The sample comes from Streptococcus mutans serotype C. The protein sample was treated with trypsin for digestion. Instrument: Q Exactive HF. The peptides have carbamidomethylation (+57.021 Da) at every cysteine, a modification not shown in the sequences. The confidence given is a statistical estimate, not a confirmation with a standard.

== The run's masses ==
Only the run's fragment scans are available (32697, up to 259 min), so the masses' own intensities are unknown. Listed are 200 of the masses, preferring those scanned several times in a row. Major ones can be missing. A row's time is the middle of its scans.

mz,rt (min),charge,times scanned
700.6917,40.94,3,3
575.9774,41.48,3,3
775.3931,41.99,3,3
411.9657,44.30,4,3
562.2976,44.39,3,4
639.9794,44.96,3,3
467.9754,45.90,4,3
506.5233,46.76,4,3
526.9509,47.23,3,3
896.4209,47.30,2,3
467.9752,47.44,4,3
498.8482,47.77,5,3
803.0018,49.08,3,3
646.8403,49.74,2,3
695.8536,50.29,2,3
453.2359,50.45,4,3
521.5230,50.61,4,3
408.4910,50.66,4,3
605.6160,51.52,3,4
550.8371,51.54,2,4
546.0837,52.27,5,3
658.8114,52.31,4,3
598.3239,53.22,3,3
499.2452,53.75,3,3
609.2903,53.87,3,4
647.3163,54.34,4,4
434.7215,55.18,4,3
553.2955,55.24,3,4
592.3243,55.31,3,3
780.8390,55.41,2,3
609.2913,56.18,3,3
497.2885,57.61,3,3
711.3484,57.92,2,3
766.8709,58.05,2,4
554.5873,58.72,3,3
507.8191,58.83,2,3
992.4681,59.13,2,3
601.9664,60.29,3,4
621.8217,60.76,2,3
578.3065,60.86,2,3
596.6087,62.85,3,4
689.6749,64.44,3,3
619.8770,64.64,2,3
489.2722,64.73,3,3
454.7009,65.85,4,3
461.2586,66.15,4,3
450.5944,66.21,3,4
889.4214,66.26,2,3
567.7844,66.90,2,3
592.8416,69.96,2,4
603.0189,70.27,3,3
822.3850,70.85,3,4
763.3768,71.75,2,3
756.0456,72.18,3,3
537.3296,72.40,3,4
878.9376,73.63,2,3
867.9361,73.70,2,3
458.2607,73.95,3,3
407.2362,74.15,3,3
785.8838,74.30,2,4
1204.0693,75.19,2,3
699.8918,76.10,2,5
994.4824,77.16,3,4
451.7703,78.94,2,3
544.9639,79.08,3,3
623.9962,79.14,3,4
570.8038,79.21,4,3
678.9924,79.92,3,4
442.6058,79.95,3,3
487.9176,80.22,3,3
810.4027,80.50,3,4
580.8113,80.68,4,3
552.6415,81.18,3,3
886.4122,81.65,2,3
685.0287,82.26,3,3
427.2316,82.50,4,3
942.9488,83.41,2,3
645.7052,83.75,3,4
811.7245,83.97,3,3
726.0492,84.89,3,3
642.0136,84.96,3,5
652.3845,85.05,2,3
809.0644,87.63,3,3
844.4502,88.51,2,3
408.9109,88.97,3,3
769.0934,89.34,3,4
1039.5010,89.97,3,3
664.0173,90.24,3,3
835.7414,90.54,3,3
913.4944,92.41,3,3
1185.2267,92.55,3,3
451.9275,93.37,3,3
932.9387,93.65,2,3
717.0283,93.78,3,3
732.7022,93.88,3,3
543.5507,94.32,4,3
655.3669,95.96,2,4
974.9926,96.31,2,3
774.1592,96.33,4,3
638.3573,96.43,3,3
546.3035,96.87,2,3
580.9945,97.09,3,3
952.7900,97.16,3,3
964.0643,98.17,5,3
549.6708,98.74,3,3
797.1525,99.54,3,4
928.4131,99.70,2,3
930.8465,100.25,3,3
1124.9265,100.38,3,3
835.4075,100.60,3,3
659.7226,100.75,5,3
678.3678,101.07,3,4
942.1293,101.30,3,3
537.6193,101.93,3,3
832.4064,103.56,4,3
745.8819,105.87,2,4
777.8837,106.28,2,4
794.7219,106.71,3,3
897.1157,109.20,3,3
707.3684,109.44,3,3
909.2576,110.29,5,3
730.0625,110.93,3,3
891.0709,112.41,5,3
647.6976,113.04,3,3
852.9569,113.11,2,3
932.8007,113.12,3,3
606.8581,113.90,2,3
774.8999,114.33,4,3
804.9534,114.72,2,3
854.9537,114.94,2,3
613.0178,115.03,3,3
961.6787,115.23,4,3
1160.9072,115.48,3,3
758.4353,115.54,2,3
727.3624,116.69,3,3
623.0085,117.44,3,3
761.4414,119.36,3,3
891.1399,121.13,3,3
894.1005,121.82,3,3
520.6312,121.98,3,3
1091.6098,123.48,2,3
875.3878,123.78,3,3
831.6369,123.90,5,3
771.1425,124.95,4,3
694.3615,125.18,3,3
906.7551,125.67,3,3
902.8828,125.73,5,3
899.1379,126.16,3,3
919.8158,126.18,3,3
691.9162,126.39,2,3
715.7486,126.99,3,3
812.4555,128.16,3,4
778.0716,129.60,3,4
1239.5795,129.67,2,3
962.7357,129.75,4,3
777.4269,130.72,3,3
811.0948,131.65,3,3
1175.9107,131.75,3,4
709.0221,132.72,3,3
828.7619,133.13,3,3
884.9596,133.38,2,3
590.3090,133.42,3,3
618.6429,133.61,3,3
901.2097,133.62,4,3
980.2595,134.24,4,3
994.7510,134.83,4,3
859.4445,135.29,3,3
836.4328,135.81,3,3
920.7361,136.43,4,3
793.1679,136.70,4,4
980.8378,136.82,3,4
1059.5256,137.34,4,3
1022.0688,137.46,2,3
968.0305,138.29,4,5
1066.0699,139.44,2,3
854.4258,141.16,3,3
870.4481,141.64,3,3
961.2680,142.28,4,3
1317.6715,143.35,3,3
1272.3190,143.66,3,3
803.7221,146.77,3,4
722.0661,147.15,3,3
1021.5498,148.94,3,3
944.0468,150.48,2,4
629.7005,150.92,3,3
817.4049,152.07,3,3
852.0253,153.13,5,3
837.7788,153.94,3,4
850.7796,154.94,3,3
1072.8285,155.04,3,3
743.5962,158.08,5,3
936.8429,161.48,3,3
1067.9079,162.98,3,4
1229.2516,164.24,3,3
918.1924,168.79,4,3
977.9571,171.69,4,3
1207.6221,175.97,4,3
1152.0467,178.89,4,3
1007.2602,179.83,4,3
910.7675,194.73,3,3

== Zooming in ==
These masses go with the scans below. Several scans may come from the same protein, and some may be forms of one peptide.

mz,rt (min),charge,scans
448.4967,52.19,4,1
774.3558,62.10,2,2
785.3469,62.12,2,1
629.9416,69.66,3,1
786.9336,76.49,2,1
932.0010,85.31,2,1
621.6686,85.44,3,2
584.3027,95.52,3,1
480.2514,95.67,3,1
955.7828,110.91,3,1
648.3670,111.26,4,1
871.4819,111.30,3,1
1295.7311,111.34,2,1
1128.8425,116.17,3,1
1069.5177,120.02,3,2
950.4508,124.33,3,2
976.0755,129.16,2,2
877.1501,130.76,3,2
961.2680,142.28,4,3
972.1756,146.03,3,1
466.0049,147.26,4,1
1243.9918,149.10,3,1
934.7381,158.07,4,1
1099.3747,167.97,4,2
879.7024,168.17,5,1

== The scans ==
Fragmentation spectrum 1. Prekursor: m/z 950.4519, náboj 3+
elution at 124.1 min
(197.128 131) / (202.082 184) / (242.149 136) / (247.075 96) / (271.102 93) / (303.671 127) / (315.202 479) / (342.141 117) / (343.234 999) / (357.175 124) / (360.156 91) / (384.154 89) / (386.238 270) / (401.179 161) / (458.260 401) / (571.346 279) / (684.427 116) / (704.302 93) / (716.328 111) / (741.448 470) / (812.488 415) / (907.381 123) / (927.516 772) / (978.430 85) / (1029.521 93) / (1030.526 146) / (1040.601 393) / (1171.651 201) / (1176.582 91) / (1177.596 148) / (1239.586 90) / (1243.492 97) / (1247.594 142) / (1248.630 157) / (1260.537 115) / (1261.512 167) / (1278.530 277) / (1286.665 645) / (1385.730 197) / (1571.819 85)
Interpreted peaks:
m/z 343.234: y3 +PVK
m/z 458.260: y4 +D
m/z 571.346: y5 +I
m/z 684.427: y6 +I
m/z 741.448: y7 +G
m/z 812.488: y8 +A
m/z 927.516: y9 +D
m/z 1040.601: y10 +I
m/z 1171.651: y11 +M
m/z 1286.665: y12 +D
m/z 1385.730: y13 +V
m/z 1571.819: y14 +W
m/z 202.082: b2 +NS
m/z 360.156: b4 +SA
m/z 907.381: b10
m/z 978.430: b11 +A
m/z 1278.530: b14 +NGE
m/z 271.102: b3-H2O
m/z 342.141: b4-H2O
m/z 704.302: b8-H2O
m/z 1260.537: b14-H2O
m/z 1261.512: b14-NH3
m/z 197.128: internal PV
m/z 242.149: internal AGI
m/z 247.075: internal DM
m/z 357.175: internal IDAG
m/z 401.179: internal WVD
Putative peptide: NSSAGTGFNAANGEWVDMIDAGIIDPVK [99%]

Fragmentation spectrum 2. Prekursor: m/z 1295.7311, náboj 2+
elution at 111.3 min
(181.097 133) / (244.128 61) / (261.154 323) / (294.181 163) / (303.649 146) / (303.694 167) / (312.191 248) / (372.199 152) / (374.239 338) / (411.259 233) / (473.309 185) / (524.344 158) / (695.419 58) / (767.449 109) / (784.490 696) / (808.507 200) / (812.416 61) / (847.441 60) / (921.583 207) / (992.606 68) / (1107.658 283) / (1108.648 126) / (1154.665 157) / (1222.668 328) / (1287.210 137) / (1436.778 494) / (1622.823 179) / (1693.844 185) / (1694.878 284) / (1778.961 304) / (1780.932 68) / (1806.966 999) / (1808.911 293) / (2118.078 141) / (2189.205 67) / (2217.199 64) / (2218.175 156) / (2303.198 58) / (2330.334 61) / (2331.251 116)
Interpreted peaks:
m/z 261.154: y2 +NK
m/z 374.239: y3 +L
m/z 473.309: y4 +V
m/z 784.490: y7 +PTL
m/z 1154.665: y11
m/z 372.199: b3 +TNR
m/z 695.419: b6 +PLL
m/z 808.507: b7 +I
m/z 921.583: b8 +I
m/z 992.606: b9 +A
m/z 1107.658: b10 +D
m/z 1222.668: b11 +D
m/z 1436.778: b13 +VD
m/z 1622.823: b15 +GE
m/z 1693.844: b16 +A
m/z 847.441: b16(2+)
m/z 1806.966: b17 +L
m/z 2217.199: b21
m/z 2330.334: b22 +L
m/z 244.128: y2-NH3
m/z 1778.961: a17
m/z 2189.205: a21
m/z 1287.210: p-NH3(2+)
m/z 294.181: internal LPT-H2O
m/z 312.191: internal LPT
m/z 411.259: internal PTLV
m/z 524.344: internal PTLVL
Putative peptide: TNRPLLIIADDVDGEALPTLVLNK [99%]

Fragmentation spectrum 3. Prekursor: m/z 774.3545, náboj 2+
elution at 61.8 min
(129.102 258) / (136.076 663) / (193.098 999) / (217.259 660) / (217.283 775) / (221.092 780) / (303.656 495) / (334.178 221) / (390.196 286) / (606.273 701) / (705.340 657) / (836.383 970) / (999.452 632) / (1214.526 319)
Interpreted peaks:
m/z 390.196: y3 +NEK
m/z 606.273: y5 +TD
m/z 705.340: y6 +V
m/z 836.383: y7 +M
m/z 999.452: y8 +Y
m/z 1214.526: y10 +SQ
m/z 221.092: b2 +GY
m/z 334.178: b3 +L
m/z 129.102: y1-H2O
m/z 193.098: a2
m/z 136.076: imm Y
Putative peptide: GYLSQYMVTDNEK [99%]

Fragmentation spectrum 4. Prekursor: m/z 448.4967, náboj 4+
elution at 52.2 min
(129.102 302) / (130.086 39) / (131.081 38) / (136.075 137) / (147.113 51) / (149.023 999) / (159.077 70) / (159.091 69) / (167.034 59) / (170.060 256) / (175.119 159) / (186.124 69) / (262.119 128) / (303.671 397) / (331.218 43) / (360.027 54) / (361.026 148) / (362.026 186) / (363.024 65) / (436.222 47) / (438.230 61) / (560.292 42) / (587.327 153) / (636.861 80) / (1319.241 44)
Interpreted peaks:
m/z 175.119: y1 +R
m/z 331.218: y2 +R
m/z 438.230: y8(2+)
m/z 587.327: y11(2+) +AVK
m/z 636.861: y12(2+) +V
m/z 159.077: b2 +GT
m/z 131.081: a2
Putative peptide: GTFNVVAVKAPGFGDRR [90%]

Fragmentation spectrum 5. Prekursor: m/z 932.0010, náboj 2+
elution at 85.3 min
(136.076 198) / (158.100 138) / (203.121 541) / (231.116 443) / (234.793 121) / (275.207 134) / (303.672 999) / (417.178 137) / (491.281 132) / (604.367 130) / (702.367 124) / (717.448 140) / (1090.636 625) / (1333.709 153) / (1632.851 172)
Interpreted peaks:
m/z 275.207: y2 +KK
m/z 491.281: y4 +TD
m/z 604.367: y5 +I
m/z 717.448: y6 +L
m/z 1090.636: y9 +PYL
m/z 231.116: b2 +MV
m/z 417.178: b4 +AD
m/z 203.121: a2
m/z 136.076: imm Y
Putative peptide: MVADLENPYLLITDKK [90%]

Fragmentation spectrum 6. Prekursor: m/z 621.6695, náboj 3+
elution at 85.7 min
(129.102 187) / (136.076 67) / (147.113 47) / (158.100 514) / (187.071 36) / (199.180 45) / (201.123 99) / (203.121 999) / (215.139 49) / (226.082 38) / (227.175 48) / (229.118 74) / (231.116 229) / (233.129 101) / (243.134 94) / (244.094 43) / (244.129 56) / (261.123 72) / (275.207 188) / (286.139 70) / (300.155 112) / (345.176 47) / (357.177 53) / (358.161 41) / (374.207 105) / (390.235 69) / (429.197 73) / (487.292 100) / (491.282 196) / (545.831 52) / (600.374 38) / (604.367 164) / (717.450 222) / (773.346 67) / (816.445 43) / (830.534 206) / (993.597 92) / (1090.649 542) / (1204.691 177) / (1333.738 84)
The same neutral mass as scan 5, at another charge and at about the same time. The peaks in common include scan 5's b2, y2, y4, y5, y6 and y9.
Interpreted peaks:
m/z 147.113: y1 +K
m/z 275.207: y2 +K
m/z 390.235: y3 +D
m/z 491.282: y4 +T
m/z 604.367: y5 +I
m/z 717.450: y6 +L
m/z 830.534: y7 +L
m/z 993.597: y8 +Y
m/z 1090.649: y9 +P
m/z 545.831: y9(2+)
m/z 1204.691: y10 +N
m/z 1333.738: y11 +E
m/z 231.116: b2 +MV
m/z 773.346: b7
m/z 129.102: y1-H2O
m/z 203.121: a2
m/z 187.071: internal AD
m/z 199.180: internal LL-CO
m/z 201.123: internal DL-CO
m/z 215.139: internal IT
m/z 226.082: internal EN-H2O
m/z 227.175: internal LL
m/z 229.118: internal DL
m/z 233.129: internal PY-CO
m/z 243.134: internal LE
m/z 244.094: internal EN
m/z 244.129: internal DK
m/z 261.123: internal PY
m/z 286.139: internal VAD
m/z 300.155: internal ADL
m/z 345.176: internal TDK
m/z 357.177: internal LEN
m/z 358.161: internal DLE
m/z 374.207: internal PYL
m/z 429.197: internal ADLE
m/z 487.292: internal PYLL
m/z 600.374: internal PYLLI
m/z 136.076: imm Y
Putative peptide: MVADLENPYLLITDKK [99%]

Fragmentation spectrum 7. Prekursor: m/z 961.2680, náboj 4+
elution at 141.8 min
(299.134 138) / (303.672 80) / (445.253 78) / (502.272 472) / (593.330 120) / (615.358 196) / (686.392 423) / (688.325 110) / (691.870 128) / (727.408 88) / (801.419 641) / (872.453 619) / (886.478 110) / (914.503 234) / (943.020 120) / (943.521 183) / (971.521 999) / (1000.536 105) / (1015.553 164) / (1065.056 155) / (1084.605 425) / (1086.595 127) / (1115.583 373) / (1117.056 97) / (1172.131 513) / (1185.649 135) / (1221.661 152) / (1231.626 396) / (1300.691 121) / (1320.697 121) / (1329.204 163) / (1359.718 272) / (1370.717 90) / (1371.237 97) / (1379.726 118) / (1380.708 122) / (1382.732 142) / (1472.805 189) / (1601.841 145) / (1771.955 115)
Interpreted peaks:
m/z 445.253: y4
m/z 502.272: y5 +G
m/z 615.358: y6 +L
m/z 686.392: y7 +A
m/z 914.503: y9 +ID
m/z 1015.553: y10 +T
m/z 1231.626: y12 +DT
m/z 1359.718: y13 +K
m/z 1472.805: y14 +L
m/z 1601.841: y15 +E
m/z 1771.955: y17 +GL
m/z 886.478: y17(2+)
m/z 943.020: y18(2+) +L
m/z 1000.536: y19(2+) +D
m/z 1065.056: y20(2+) +E
m/z 1115.583: y21(2+) +T
m/z 1172.131: y22(2+) +I
m/z 1221.661: y23(2+) +V
m/z 1300.691: y25(2+) +GT
m/z 1329.204: y26(2+) +G
m/z 1379.726: y27(2+) +T
m/z 688.325: b6
m/z 801.419: b7 +I
m/z 872.453: b8 +A
m/z 971.521: b9 +V
m/z 1084.605: b10 +L
m/z 1185.649: b11 +T
m/z 593.330: b11(2+)
m/z 1320.697: y26-NH3(2+)
m/z 1370.717: y27-H2O(2+)
m/z 1382.732: b14-H2O
m/z 691.870: b14-H2O(2+)
m/z 943.521: a9
Putative peptide: KAMLEDIAVLTGGTVITEDLGLELKDTTIDALGQAAR [99%]

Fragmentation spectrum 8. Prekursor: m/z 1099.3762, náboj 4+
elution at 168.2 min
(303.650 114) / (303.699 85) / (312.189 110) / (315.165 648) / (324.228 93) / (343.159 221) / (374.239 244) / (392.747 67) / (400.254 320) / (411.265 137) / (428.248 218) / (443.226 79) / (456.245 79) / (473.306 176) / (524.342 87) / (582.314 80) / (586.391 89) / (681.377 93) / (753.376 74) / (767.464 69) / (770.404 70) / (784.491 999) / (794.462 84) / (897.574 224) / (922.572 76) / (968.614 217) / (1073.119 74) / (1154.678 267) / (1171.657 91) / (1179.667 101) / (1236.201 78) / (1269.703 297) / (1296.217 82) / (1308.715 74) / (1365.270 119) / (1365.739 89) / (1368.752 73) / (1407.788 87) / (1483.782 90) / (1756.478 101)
Against scan 2, the neutral mass is about 1804.03 Da heavier. The peaks in common include scan 2's y3, y4, y7 and y11.
Interpreted peaks:
m/z 374.239: y3 +LNK
m/z 473.306: y4 +V
m/z 586.391: y5 +L
m/z 784.491: y7 +PT
m/z 392.747: y7(2+)
m/z 897.574: y8 +L
m/z 968.614: y9 +A
m/z 1154.678: y11 +GE
m/z 1269.703: y12 +D
m/z 1368.752: y13 +V
m/z 1483.782: y14 +D
m/z 1756.478: y32(2+)
m/z 315.165: b3 +ISN
m/z 428.248: b4 +I
m/z 770.404: b7 +QDV
m/z 767.464: y7-NH3
m/z 1179.667: y22-NH3(2+)
m/z 1236.201: y23-H2O(2+)
m/z 1407.788: y26-NH3(2+)
m/z 753.376: b7-NH3
m/z 400.254: a4
m/z 312.189: internal LPT
m/z 324.228: internal LPL
m/z 343.159: internal QDV
m/z 443.226: internal SNIQ
m/z 456.245: internal IQDV
m/z 524.342: internal PTLVL
m/z 582.314: internal PLLEE
m/z 681.377: internal PLLEEV
Putative peptide: ISNIQDVLPLLEEVLKTNRPLLIIADDVDGEALPTLVLNK [90%]

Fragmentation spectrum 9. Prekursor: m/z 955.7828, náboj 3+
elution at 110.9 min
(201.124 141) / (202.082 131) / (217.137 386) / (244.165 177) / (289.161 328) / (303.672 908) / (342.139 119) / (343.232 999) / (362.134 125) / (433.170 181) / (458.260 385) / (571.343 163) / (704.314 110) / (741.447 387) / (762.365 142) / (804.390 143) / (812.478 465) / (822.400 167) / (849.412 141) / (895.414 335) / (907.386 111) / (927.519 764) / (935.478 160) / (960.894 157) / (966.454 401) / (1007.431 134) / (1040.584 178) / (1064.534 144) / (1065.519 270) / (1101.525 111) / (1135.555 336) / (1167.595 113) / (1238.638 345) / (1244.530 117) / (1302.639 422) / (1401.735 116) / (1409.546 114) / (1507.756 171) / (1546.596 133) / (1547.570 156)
Against scan 1, this peptide measures about 15.99 Da heavier. Shared peaks include that scan's b10, y3, y4, y5, y7, y8, y9 and y10. Shifted by that mass: scan 1's y12 to 1302.639, y13 to 1401.735.
Interpreted peaks:
m/z 343.232: y3 +PVK
m/z 458.260: y4 +D
m/z 571.343: y5 +I
m/z 741.447: y7 +GI
m/z 812.478: y8 +A
m/z 927.519: y9 +D
m/z 1040.584: y10 +I
m/z 1302.639: y12 +DM(ox)
m/z 1401.735: y13 +V
m/z 202.082: b2 +NS
m/z 907.386: b10
m/z 342.139: b4-H2O
m/z 362.134: internal VDM(ox)
Putative peptide: NSSAGTGFNAANGEWVDM(ox)IDAGIIDPVK [90%]

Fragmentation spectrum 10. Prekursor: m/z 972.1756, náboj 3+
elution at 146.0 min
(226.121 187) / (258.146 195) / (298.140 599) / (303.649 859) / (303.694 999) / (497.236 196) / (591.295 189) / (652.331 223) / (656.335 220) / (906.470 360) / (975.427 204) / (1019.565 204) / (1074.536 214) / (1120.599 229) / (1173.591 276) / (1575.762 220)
Interpreted peaks:
m/z 258.146: y3 +APA
m/z 652.331: y7
m/z 1074.536: y11
m/z 1173.591: y12 +V
m/z 1575.762: y16
m/z 656.335: b7
m/z 497.236: b5-NH3
m/z 298.140: internal APE
Putative peptide: SALQNAASVASLILTTEAVVADHPAPEAPA [60%] / something unlisted [40%]

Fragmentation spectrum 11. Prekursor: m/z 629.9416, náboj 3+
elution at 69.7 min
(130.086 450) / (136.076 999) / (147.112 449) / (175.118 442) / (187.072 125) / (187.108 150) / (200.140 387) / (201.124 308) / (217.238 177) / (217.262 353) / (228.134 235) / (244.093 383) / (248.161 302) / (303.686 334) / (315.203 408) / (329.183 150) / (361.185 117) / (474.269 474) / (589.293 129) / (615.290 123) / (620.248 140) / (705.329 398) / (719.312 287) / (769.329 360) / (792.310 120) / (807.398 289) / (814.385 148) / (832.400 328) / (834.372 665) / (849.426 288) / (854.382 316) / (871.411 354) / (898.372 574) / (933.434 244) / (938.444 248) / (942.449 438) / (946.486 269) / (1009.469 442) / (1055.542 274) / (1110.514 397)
Interpreted peaks:
m/z 175.118: y1 +R
m/z 769.329: y6
m/z 898.372: y7 +E
m/z 792.310: b7
m/z 705.329: y6-CH4SO
m/z 834.372: y7-CH4SO
Putative peptide: GM(ox)ETELDVVEGM(ox)QFDR [90%]

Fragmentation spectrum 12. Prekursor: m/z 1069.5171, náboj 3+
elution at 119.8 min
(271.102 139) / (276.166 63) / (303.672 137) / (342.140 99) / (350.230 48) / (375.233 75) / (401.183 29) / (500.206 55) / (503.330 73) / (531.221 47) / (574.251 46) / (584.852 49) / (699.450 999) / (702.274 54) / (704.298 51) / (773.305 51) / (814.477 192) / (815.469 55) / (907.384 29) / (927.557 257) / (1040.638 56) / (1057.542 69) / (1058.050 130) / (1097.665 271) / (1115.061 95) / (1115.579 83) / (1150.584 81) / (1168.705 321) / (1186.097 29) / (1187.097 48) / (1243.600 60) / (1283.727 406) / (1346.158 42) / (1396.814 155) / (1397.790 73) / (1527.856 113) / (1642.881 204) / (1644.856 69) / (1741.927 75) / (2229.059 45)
Interpreted peaks:
m/z 276.166: y2 +TR
m/z 375.233: y3 +V
m/z 503.330: y4 +K
m/z 699.450: y6 +PV
m/z 350.230: y6(2+)
m/z 814.477: y7 +D
m/z 927.557: y8 +I
m/z 1040.638: y9 +I
m/z 1097.665: y10 +G
m/z 1168.705: y11 +A
m/z 584.852: y11(2+)
m/z 1283.727: y12 +D
m/z 1396.814: y13 +I
m/z 1527.856: y14 +M
m/z 1642.881: y15 +D
m/z 1741.927: y16 +V
m/z 1057.542: y19(2+) +GEW
m/z 1115.061: y20(2+) +N(deam)
m/z 1150.584: y21(2+) +A
m/z 1186.097: y22(2+) +A
m/z 907.384: b10
m/z 271.102: b3-H2O
m/z 342.140: b4-H2O
m/z 500.206: b6-H2O
m/z 704.298: b8-H2O
m/z 401.183: internal WVD
m/z 1058.050: y19(2+) 13C
Putative peptide: NSSAGTGFNAAN(deam)GEWVDMIDAGIIDPVKVTR [95%]

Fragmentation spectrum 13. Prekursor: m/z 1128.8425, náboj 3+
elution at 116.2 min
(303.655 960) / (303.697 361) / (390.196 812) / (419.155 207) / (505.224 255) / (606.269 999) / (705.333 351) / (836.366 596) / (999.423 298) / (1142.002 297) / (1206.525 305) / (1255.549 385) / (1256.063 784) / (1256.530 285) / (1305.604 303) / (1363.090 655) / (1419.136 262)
Against scan 3, this peptide measures about 1836.81 Da heavier. Shared peaks include scan 3's y3, y5, y6 and y7.
Interpreted peaks:
m/z 390.196: y3 +NEK
m/z 505.224: y4 +D
m/z 606.269: y5 +T
m/z 705.333: y6 +V
m/z 836.366: y7 +M
m/z 999.423: y8 +Y
m/z 1255.549: y21(2+)
m/z 1419.136: y24(2+) +LDV
m/z 419.155: b4
Putative peptide: GMETELDVVEGMQFDRGYLSQYMVTDNEK [90%]

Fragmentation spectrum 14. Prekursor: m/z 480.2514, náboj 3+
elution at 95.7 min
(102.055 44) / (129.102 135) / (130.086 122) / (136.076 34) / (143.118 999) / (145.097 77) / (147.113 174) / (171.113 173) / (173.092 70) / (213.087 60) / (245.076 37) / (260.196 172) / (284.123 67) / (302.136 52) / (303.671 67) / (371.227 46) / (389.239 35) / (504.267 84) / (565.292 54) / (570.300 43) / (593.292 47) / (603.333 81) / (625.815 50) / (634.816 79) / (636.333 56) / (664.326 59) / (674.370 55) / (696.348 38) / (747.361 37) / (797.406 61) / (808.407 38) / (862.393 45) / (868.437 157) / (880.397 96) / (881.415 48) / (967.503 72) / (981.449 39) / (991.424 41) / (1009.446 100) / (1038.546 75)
Interpreted peaks: no ion series assigned
Putative peptide: no reliable match

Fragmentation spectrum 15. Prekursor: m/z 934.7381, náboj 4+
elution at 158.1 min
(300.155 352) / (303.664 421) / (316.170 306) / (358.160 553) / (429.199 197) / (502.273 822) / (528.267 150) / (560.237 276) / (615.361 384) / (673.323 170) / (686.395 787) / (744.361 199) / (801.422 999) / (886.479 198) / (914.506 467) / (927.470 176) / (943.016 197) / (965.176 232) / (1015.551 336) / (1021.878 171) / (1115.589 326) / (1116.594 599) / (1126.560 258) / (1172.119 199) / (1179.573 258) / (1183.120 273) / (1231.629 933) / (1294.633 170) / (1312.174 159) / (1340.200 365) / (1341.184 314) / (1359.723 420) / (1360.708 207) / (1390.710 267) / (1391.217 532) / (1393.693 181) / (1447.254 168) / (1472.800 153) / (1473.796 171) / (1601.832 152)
Interpreted peaks: no ion series assigned
Putative peptide: not identified

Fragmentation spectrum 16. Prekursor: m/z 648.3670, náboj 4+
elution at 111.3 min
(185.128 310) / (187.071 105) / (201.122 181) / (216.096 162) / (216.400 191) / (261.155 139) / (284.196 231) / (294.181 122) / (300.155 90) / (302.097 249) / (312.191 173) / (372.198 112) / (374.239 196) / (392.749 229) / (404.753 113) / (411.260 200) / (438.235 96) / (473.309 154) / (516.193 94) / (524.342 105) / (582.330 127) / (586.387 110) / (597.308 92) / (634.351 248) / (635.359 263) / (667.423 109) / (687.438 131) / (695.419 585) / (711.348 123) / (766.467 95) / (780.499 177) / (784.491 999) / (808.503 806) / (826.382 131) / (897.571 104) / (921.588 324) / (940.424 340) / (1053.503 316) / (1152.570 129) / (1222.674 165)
Same neutral mass as scan 2, at another charge and at about the same time. The peaks in common include scan 2's b6, b7, b8, b11, y2, y3, y4 and y7.
Interpreted peaks:
m/z 261.155: y2 +NK
m/z 374.239: y3 +L
m/z 473.309: y4 +V
m/z 586.387: y5 +L
m/z 687.438: y6 +T
m/z 784.491: y7 +P
m/z 392.749: y7(2+)
m/z 897.571: y8 +L
m/z 635.359: y12(2+)
m/z 216.096: b2 +TN
m/z 372.198: b3 +R
m/z 582.330: b5 +PL
m/z 695.419: b6 +L
m/z 808.503: b7 +I
m/z 404.753: b7(2+)
m/z 921.588: b8 +I
m/z 1222.674: b11 +ADD
m/z 667.423: a6
m/z 187.071: internal AD
m/z 294.181: internal LPT-H2O
m/z 300.155: internal IAD
m/z 302.097: internal ADD
m/z 312.191: internal LPT
m/z 411.260: internal PTLV
m/z 524.342: internal PTLVL
Putative peptide: TNRPLLIIADDVDGEALPTLVLNK [99%]
Apparently also in the isolation window: IAVLGPGSWGTALSQVLNDNGHEVR (4+, m/z 648.34): b2 185.128, b3 284.196, y5 597.308, y6 711.348, y7 826.382, y8 940.424, y9 1053.503, y10 1152.570

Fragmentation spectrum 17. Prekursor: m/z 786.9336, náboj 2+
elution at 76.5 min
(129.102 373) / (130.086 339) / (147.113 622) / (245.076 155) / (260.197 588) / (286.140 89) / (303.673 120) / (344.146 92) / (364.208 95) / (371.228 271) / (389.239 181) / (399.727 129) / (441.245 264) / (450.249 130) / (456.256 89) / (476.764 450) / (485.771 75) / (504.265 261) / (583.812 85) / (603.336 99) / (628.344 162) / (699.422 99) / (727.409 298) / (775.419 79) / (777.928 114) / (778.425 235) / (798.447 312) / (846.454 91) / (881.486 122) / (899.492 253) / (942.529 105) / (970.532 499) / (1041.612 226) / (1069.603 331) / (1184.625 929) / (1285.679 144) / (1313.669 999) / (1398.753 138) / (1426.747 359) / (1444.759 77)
Interpreted peaks:
m/z 147.113: y1 +K
m/z 260.197: y2 +L
m/z 389.239: y3 +E
m/z 504.265: y4 +D
m/z 603.336: y5 +V
m/z 775.419: y7 +TA
m/z 846.454: y8 +A
m/z 456.256: b4
m/z 628.344: b6 +TA
m/z 727.409: b7 +V
m/z 364.208: b7(2+)
m/z 798.447: b8 +A
m/z 399.727: b8(2+)
m/z 899.492: b9 +T
m/z 450.249: b9(2+)
m/z 970.532: b10 +A
m/z 485.771: b10(2+)
m/z 1069.603: b11 +V
m/z 1184.625: b12 +D
m/z 1313.669: b13 +E
m/z 1426.747: b14 +L
m/z 129.102: y1-H2O
m/z 130.086: y1-NH3
m/z 371.228: y3-H2O
m/z 1398.753: y14-H2O
m/z 881.486: b9-H2O
m/z 441.245: b9-H2O(2+)
m/z 476.764: b10-H2O(2+)
m/z 583.812: b12-H2O(2+)
m/z 1285.679: a13
m/z 777.928: p-H2O(2+)
m/z 778.425: p-NH3(2+)
m/z 245.076: internal DE
m/z 286.140: internal AVD
m/z 344.146: internal VDE
Putative peptide: RGIETAVATAVDELK [99%]

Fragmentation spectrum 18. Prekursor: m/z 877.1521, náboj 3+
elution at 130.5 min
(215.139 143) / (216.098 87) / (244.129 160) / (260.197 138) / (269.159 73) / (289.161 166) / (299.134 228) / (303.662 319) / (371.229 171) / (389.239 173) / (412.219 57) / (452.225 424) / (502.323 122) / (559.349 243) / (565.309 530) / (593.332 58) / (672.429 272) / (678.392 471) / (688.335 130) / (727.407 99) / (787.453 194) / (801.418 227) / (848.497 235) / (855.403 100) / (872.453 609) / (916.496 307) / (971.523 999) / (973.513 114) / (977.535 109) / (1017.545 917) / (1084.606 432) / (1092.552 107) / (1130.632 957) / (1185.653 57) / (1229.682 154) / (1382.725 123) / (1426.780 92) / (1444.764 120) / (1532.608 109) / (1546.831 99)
Relative to scan 7, this peptide measures about 1212.61 Da lighter. The peaks in common include that scan's b6, b7, b8, b9, b10, b11 and b11(2+). Shifted by that mass: scan 7's y14 to 260.197 (y2 here), y15 to 389.239 (y3 here), y17 to 559.349 (y5 here).
Interpreted peaks:
m/z 260.197: y2 +LK
m/z 389.239: y3 +E
m/z 502.323: y4 +L
m/z 559.349: y5 +G
m/z 672.429: y6 +L
m/z 787.453: y7 +D
m/z 916.496: y8 +E
m/z 1017.545: y9 +T
m/z 1130.632: y10 +I
m/z 688.335: b6
m/z 801.418: b7 +I
m/z 872.453: b8 +A
m/z 971.523: b9 +V
m/z 1084.606: b10 +L
m/z 1185.653: b11 +T
m/z 593.332: b11(2+)
m/z 371.229: y3-H2O
m/z 1426.780: y14-H2O
m/z 1382.725: b14-H2O
m/z 215.139: internal LT
m/z 216.098: internal TGG
Putative peptide: KAMLEDIAVLTGGTVITEDLGLELK [99%]

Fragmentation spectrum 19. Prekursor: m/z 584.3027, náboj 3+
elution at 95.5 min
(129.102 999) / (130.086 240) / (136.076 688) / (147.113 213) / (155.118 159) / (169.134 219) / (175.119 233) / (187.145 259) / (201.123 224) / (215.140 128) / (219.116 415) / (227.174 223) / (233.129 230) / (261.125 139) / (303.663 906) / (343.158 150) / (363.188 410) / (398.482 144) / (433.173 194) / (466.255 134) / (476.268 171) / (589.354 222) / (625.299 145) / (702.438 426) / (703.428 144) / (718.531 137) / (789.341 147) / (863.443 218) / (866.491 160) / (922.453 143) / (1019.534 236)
Interpreted peaks:
m/z 147.113: y1 +K
m/z 363.188: y3 +TD
m/z 476.268: y4 +I
m/z 589.354: y5 +L
m/z 702.438: y6 +L
m/z 433.173: b4
m/z 789.341: b7 +LEN
m/z 129.102: y1-H2O
m/z 130.086: y1-NH3
m/z 219.116: a2
m/z 136.076: imm Y
Putative peptide: M(ox)VADLENPYLLITDK [99%]

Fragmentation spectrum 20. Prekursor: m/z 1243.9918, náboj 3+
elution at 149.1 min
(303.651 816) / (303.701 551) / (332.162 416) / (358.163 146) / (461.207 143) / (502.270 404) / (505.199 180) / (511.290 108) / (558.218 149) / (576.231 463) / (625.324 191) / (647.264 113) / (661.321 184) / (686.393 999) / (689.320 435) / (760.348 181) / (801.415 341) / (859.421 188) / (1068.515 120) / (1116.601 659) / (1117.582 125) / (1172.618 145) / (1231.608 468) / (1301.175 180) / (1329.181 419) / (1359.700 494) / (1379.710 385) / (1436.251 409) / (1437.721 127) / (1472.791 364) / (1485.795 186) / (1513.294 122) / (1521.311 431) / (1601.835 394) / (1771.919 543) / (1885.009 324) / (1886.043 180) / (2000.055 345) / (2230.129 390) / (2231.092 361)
Relative to scan 7, this peptide measures about 112.09 Da lighter. Shared peaks include scan 7's y5, y7, y12, y13, y14, y17, y26(2+) and y27(2+). Shifted by that mass: that scan's b6 to 576.231 (b5 here), b7 to 689.320 (b6 here), b8 to 760.348 (b7 here), b9 to 859.421 (b8 here).
Interpreted peaks:
m/z 502.270: y5
m/z 686.393: y7 +AL
m/z 801.415: y8 +D
m/z 1116.601: y11 +TTI
m/z 1231.608: y12 +D
m/z 1359.700: y13 +K
m/z 1472.791: y14 +L
m/z 1771.919: y17 +GLE
m/z 1885.009: y18 +L
m/z 2000.055: y19 +D
m/z 2230.129: y21 +TE
m/z 1329.181: y26(2+)
m/z 1379.710: y27(2+) +T
m/z 1436.251: y28(2+) +L
m/z 1485.795: y29(2+) +V
m/z 1521.311: y30(2+) +A
m/z 332.162: b3 +AM(ox)L
m/z 461.207: b4 +E
m/z 576.231: b5 +D
m/z 689.320: b6 +I
m/z 760.348: b7 +A
m/z 859.421: b8 +V
m/z 1601.835: b16
m/z 558.218: b5-H2O
m/z 661.321: a6
Putative peptide: AM(ox)LEDIAVLTGGTVITEDLGLELKDTTIDALGQAAR [99%]

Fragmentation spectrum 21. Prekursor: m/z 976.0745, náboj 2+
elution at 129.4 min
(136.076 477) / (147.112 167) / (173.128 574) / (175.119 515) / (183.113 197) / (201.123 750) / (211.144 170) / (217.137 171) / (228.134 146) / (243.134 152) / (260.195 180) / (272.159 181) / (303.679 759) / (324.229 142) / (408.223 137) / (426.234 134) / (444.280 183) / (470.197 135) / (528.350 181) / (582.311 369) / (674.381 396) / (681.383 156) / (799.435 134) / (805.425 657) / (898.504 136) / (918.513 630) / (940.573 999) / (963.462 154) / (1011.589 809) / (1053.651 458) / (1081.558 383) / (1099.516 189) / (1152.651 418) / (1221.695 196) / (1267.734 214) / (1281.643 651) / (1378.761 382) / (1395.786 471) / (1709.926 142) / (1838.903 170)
Interpreted peaks:
m/z 147.112: y1 +K
m/z 260.195: y2 +L
m/z 940.573: y8
m/z 1053.651: y9 +L
m/z 1267.734: y11 +DV
m/z 1395.786: y12 +Q
m/z 799.435: b7
m/z 898.504: b8 +V
m/z 1011.589: b9 +L
m/z 1378.761: y12-NH3
m/z 426.234: b4-NH3
m/z 324.229: internal LPL
m/z 582.311: internal PLLEE
m/z 681.383: internal PLLEEV
Putative peptide: KISNIQDVLPLLEEVLK [90%]

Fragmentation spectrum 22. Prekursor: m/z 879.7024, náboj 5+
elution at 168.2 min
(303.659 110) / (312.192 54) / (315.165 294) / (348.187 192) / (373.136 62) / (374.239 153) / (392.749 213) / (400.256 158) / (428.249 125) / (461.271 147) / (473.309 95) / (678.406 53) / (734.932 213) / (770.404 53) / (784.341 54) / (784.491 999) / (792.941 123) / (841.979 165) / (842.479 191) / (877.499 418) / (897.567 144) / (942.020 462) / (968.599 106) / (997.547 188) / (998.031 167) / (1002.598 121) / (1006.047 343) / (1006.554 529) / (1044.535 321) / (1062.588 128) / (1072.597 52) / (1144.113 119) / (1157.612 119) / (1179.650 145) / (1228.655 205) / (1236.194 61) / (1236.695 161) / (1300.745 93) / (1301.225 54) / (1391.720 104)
The same neutral mass as scan 8, at another charge and at about the same time. The peaks in common include scan 8's b3, b4, b7, y3, y4, y7, y7(2+) and y8.
Interpreted peaks:
m/z 374.239: y3 +LNK
m/z 473.309: y4 +V
m/z 784.491: y7 +PTL
m/z 392.749: y7(2+)
m/z 897.567: y8 +L
m/z 315.165: b3 +ISN
m/z 428.249: b4 +I
m/z 770.404: b7 +QDV
m/z 1236.695: b34(3+)
m/z 1236.194: y23-H2O(2+)
m/z 400.256: a4
m/z 312.192: internal LPT
m/z 373.136: internal DGEA
Putative peptide: ISNIQDVLPLLEEVLKTNRPLLIIADDVDGEALPTLVLNK [60%] / something unlisted [40%]
Apparently also in the isolation window: AVAGFLLENEIAYIQEAVDNPVRPFIAILGGSK (4+, m/z 879.48): y4 348.187, y5 461.271, y10 1002.598, b10 1044.535, b11 1157.612, b12 1228.655, b13 1391.720

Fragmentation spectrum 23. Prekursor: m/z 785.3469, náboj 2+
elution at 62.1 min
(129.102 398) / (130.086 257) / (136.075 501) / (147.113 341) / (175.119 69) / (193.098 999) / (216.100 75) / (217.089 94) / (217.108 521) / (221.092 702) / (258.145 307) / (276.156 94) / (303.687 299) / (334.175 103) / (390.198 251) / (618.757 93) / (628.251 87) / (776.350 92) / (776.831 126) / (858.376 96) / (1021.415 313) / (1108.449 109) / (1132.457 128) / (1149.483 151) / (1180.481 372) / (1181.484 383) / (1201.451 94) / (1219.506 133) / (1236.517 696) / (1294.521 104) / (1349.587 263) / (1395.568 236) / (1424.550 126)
Relative to scan 3, this peptide measures about 21.98 Da heavier. Shared peaks include that scan's b2, b3 and y3. Shifted by that mass: that scan's y5 to 628.251, y7 to 858.376, y8 to 1021.415, y10 to 1236.517.
Interpreted peaks:
m/z 147.113: y1 +K
m/z 276.156: y2 +E
m/z 390.198: y3 +N
m/z 628.251: y5 +TD(na)
m/z 858.376: y7 +MV
m/z 1021.415: y8 +Y
m/z 1149.483: y9 +Q
m/z 1236.517: y10 +S
m/z 618.757: y10(2+)
m/z 1349.587: y11 +L
m/z 221.092: b2 +GY
m/z 334.175: b3 +L
m/z 1180.481: b10
m/z 1294.521: b11 +N
m/z 129.102: y1-H2O
m/z 130.086: y1-NH3
m/z 258.145: y2-H2O
m/z 1132.457: y9-NH3
m/z 1219.506: y10-NH3
m/z 193.098: a2
m/z 776.350: p-H2O(2+)
m/z 776.831: p-NH3(2+)
m/z 136.075: imm Y
m/z 1181.484: b10 13C
Putative peptide: GYLSQYMVTDNEK with a sodium ion in place of a proton (+21.982 Da); the site is not settled [90%]

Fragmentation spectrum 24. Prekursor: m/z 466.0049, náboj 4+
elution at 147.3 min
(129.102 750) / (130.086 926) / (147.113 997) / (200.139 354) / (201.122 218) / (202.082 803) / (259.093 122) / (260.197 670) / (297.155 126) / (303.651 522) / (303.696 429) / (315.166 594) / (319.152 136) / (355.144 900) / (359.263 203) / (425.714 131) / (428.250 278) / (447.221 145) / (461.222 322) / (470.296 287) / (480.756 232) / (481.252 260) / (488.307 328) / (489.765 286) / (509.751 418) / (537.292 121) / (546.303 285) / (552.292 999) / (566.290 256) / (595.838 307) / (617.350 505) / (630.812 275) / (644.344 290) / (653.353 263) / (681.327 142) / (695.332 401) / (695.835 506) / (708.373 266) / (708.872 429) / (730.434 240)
Interpreted peaks: no ion series assigned
Putative peptide: none found

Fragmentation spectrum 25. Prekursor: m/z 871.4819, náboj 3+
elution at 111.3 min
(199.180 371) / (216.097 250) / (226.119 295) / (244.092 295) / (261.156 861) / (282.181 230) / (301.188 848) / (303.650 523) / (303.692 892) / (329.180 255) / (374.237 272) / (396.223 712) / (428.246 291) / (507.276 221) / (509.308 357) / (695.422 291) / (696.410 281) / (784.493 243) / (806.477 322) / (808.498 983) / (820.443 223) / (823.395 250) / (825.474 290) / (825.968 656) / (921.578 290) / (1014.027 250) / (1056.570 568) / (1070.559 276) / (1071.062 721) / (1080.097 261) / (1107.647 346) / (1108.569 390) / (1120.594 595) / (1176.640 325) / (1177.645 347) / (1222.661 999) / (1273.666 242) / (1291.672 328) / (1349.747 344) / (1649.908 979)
Compared with scan 2, the neutral mass is about 21.98 Da heavier. The peaks in common include that scan's b6, b7, b8, b10, b11, y2, y3 and y7. Moved by the same mass: scan 2's y11 to 1176.640.
Interpreted peaks:
m/z 261.156: y2 +NK
m/z 374.237: y3 +L
m/z 784.493: y7
m/z 1176.640: y11
m/z 1291.672: y12 +D
m/z 216.097: b2 +TN
m/z 695.422: b6
m/z 808.498: b7 +I
m/z 921.578: b8 +I
m/z 1107.647: b10 +AD
m/z 1222.661: b11 +D
m/z 1014.027: b19(2+)
m/z 1070.559: b20(2+) +L
m/z 1273.666: y12-H2O
m/z 226.119: b4-H2O(2+)
m/z 282.181: internal ALP
m/z 1177.645: y11 13C
Putative peptide: TNRPLLIIADDVDGEALPTLVLNK with a sodium ion in place of a proton (+21.982 Da); the site is not settled [90%]

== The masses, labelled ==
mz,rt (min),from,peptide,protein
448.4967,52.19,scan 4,GTFNVVAVKAPGFGDRR,groEL
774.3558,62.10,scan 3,GYLSQYMVTDNEK,groEL
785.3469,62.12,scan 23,GYLSQYMVTDNEK with a sodium ion in place of a proton (+21.982 Da); the site is not settled,groEL
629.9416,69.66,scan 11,GM(ox)ETELDVVEGM(ox)QFDR,groEL
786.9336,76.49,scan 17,RGIETAVATAVDELK,groEL
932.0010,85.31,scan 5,MVADLENPYLLITDKK,groEL
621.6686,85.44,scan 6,MVADLENPYLLITDKK,groEL
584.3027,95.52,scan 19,M(ox)VADLENPYLLITDK,groEL
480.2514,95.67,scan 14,unknown,-
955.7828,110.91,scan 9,NSSAGTGFNAANGEWVDM(ox)IDAGIIDPVK,groEL
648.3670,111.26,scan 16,TNRPLLIIADDVDGEALPTLVLNK,groEL
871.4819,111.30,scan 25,"TNRPLLIIADDVDGEALPTLVLNK, carrying a sodium ion in place of a proton (+21.982 Da) at an undetermined site",groEL
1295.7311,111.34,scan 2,TNRPLLIIADDVDGEALPTLVLNK,groEL
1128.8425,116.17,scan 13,GMETELDVVEGMQFDRGYLSQYMVTDNEK,groEL
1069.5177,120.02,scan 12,NSSAGTGFNAAN(deam)GEWVDMIDAGIIDPVKVTR,groEL
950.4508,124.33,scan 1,NSSAGTGFNAANGEWVDMIDAGIIDPVK,groEL
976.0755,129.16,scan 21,KISNIQDVLPLLEEVLK,groEL
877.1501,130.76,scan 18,KAMLEDIAVLTGGTVITEDLGLELK,groEL
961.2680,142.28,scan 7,KAMLEDIAVLTGGTVITEDLGLELKDTTIDALGQAAR,groEL
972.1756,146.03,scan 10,SALQNAASVASLILTTEAVVADHPAPEAPA (uncertain),"groEL, if the peptide is right"
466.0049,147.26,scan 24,unknown,-
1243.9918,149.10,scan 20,AM(ox)LEDIAVLTGGTVITEDLGLELKDTTIDALGQAAR,groEL
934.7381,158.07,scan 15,unknown,-
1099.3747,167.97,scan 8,ISNIQDVLPLLEEVLKTNRPLLIIADDVDGEALPTLVLNK,groEL
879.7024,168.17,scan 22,ISNIQDVLPLLEEVLKTNRPLLIIADDVDGEALPTLVLNK (uncertain),"groEL, if the peptide is right"

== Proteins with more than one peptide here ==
- Scans 1, 2, 3, 4, 5, 6, 7, 8, 9, 11, 12, 13, 16, 17, 18, 19, 20, 21, 23 and 25: 15 peptides of Chaperonin GroEL (groEL, Q8CWW6). These scans cover residues 117-131, 180-264, 267-320 and 468-498 of its 542 residues. Scans 10 and 22 may belong here too.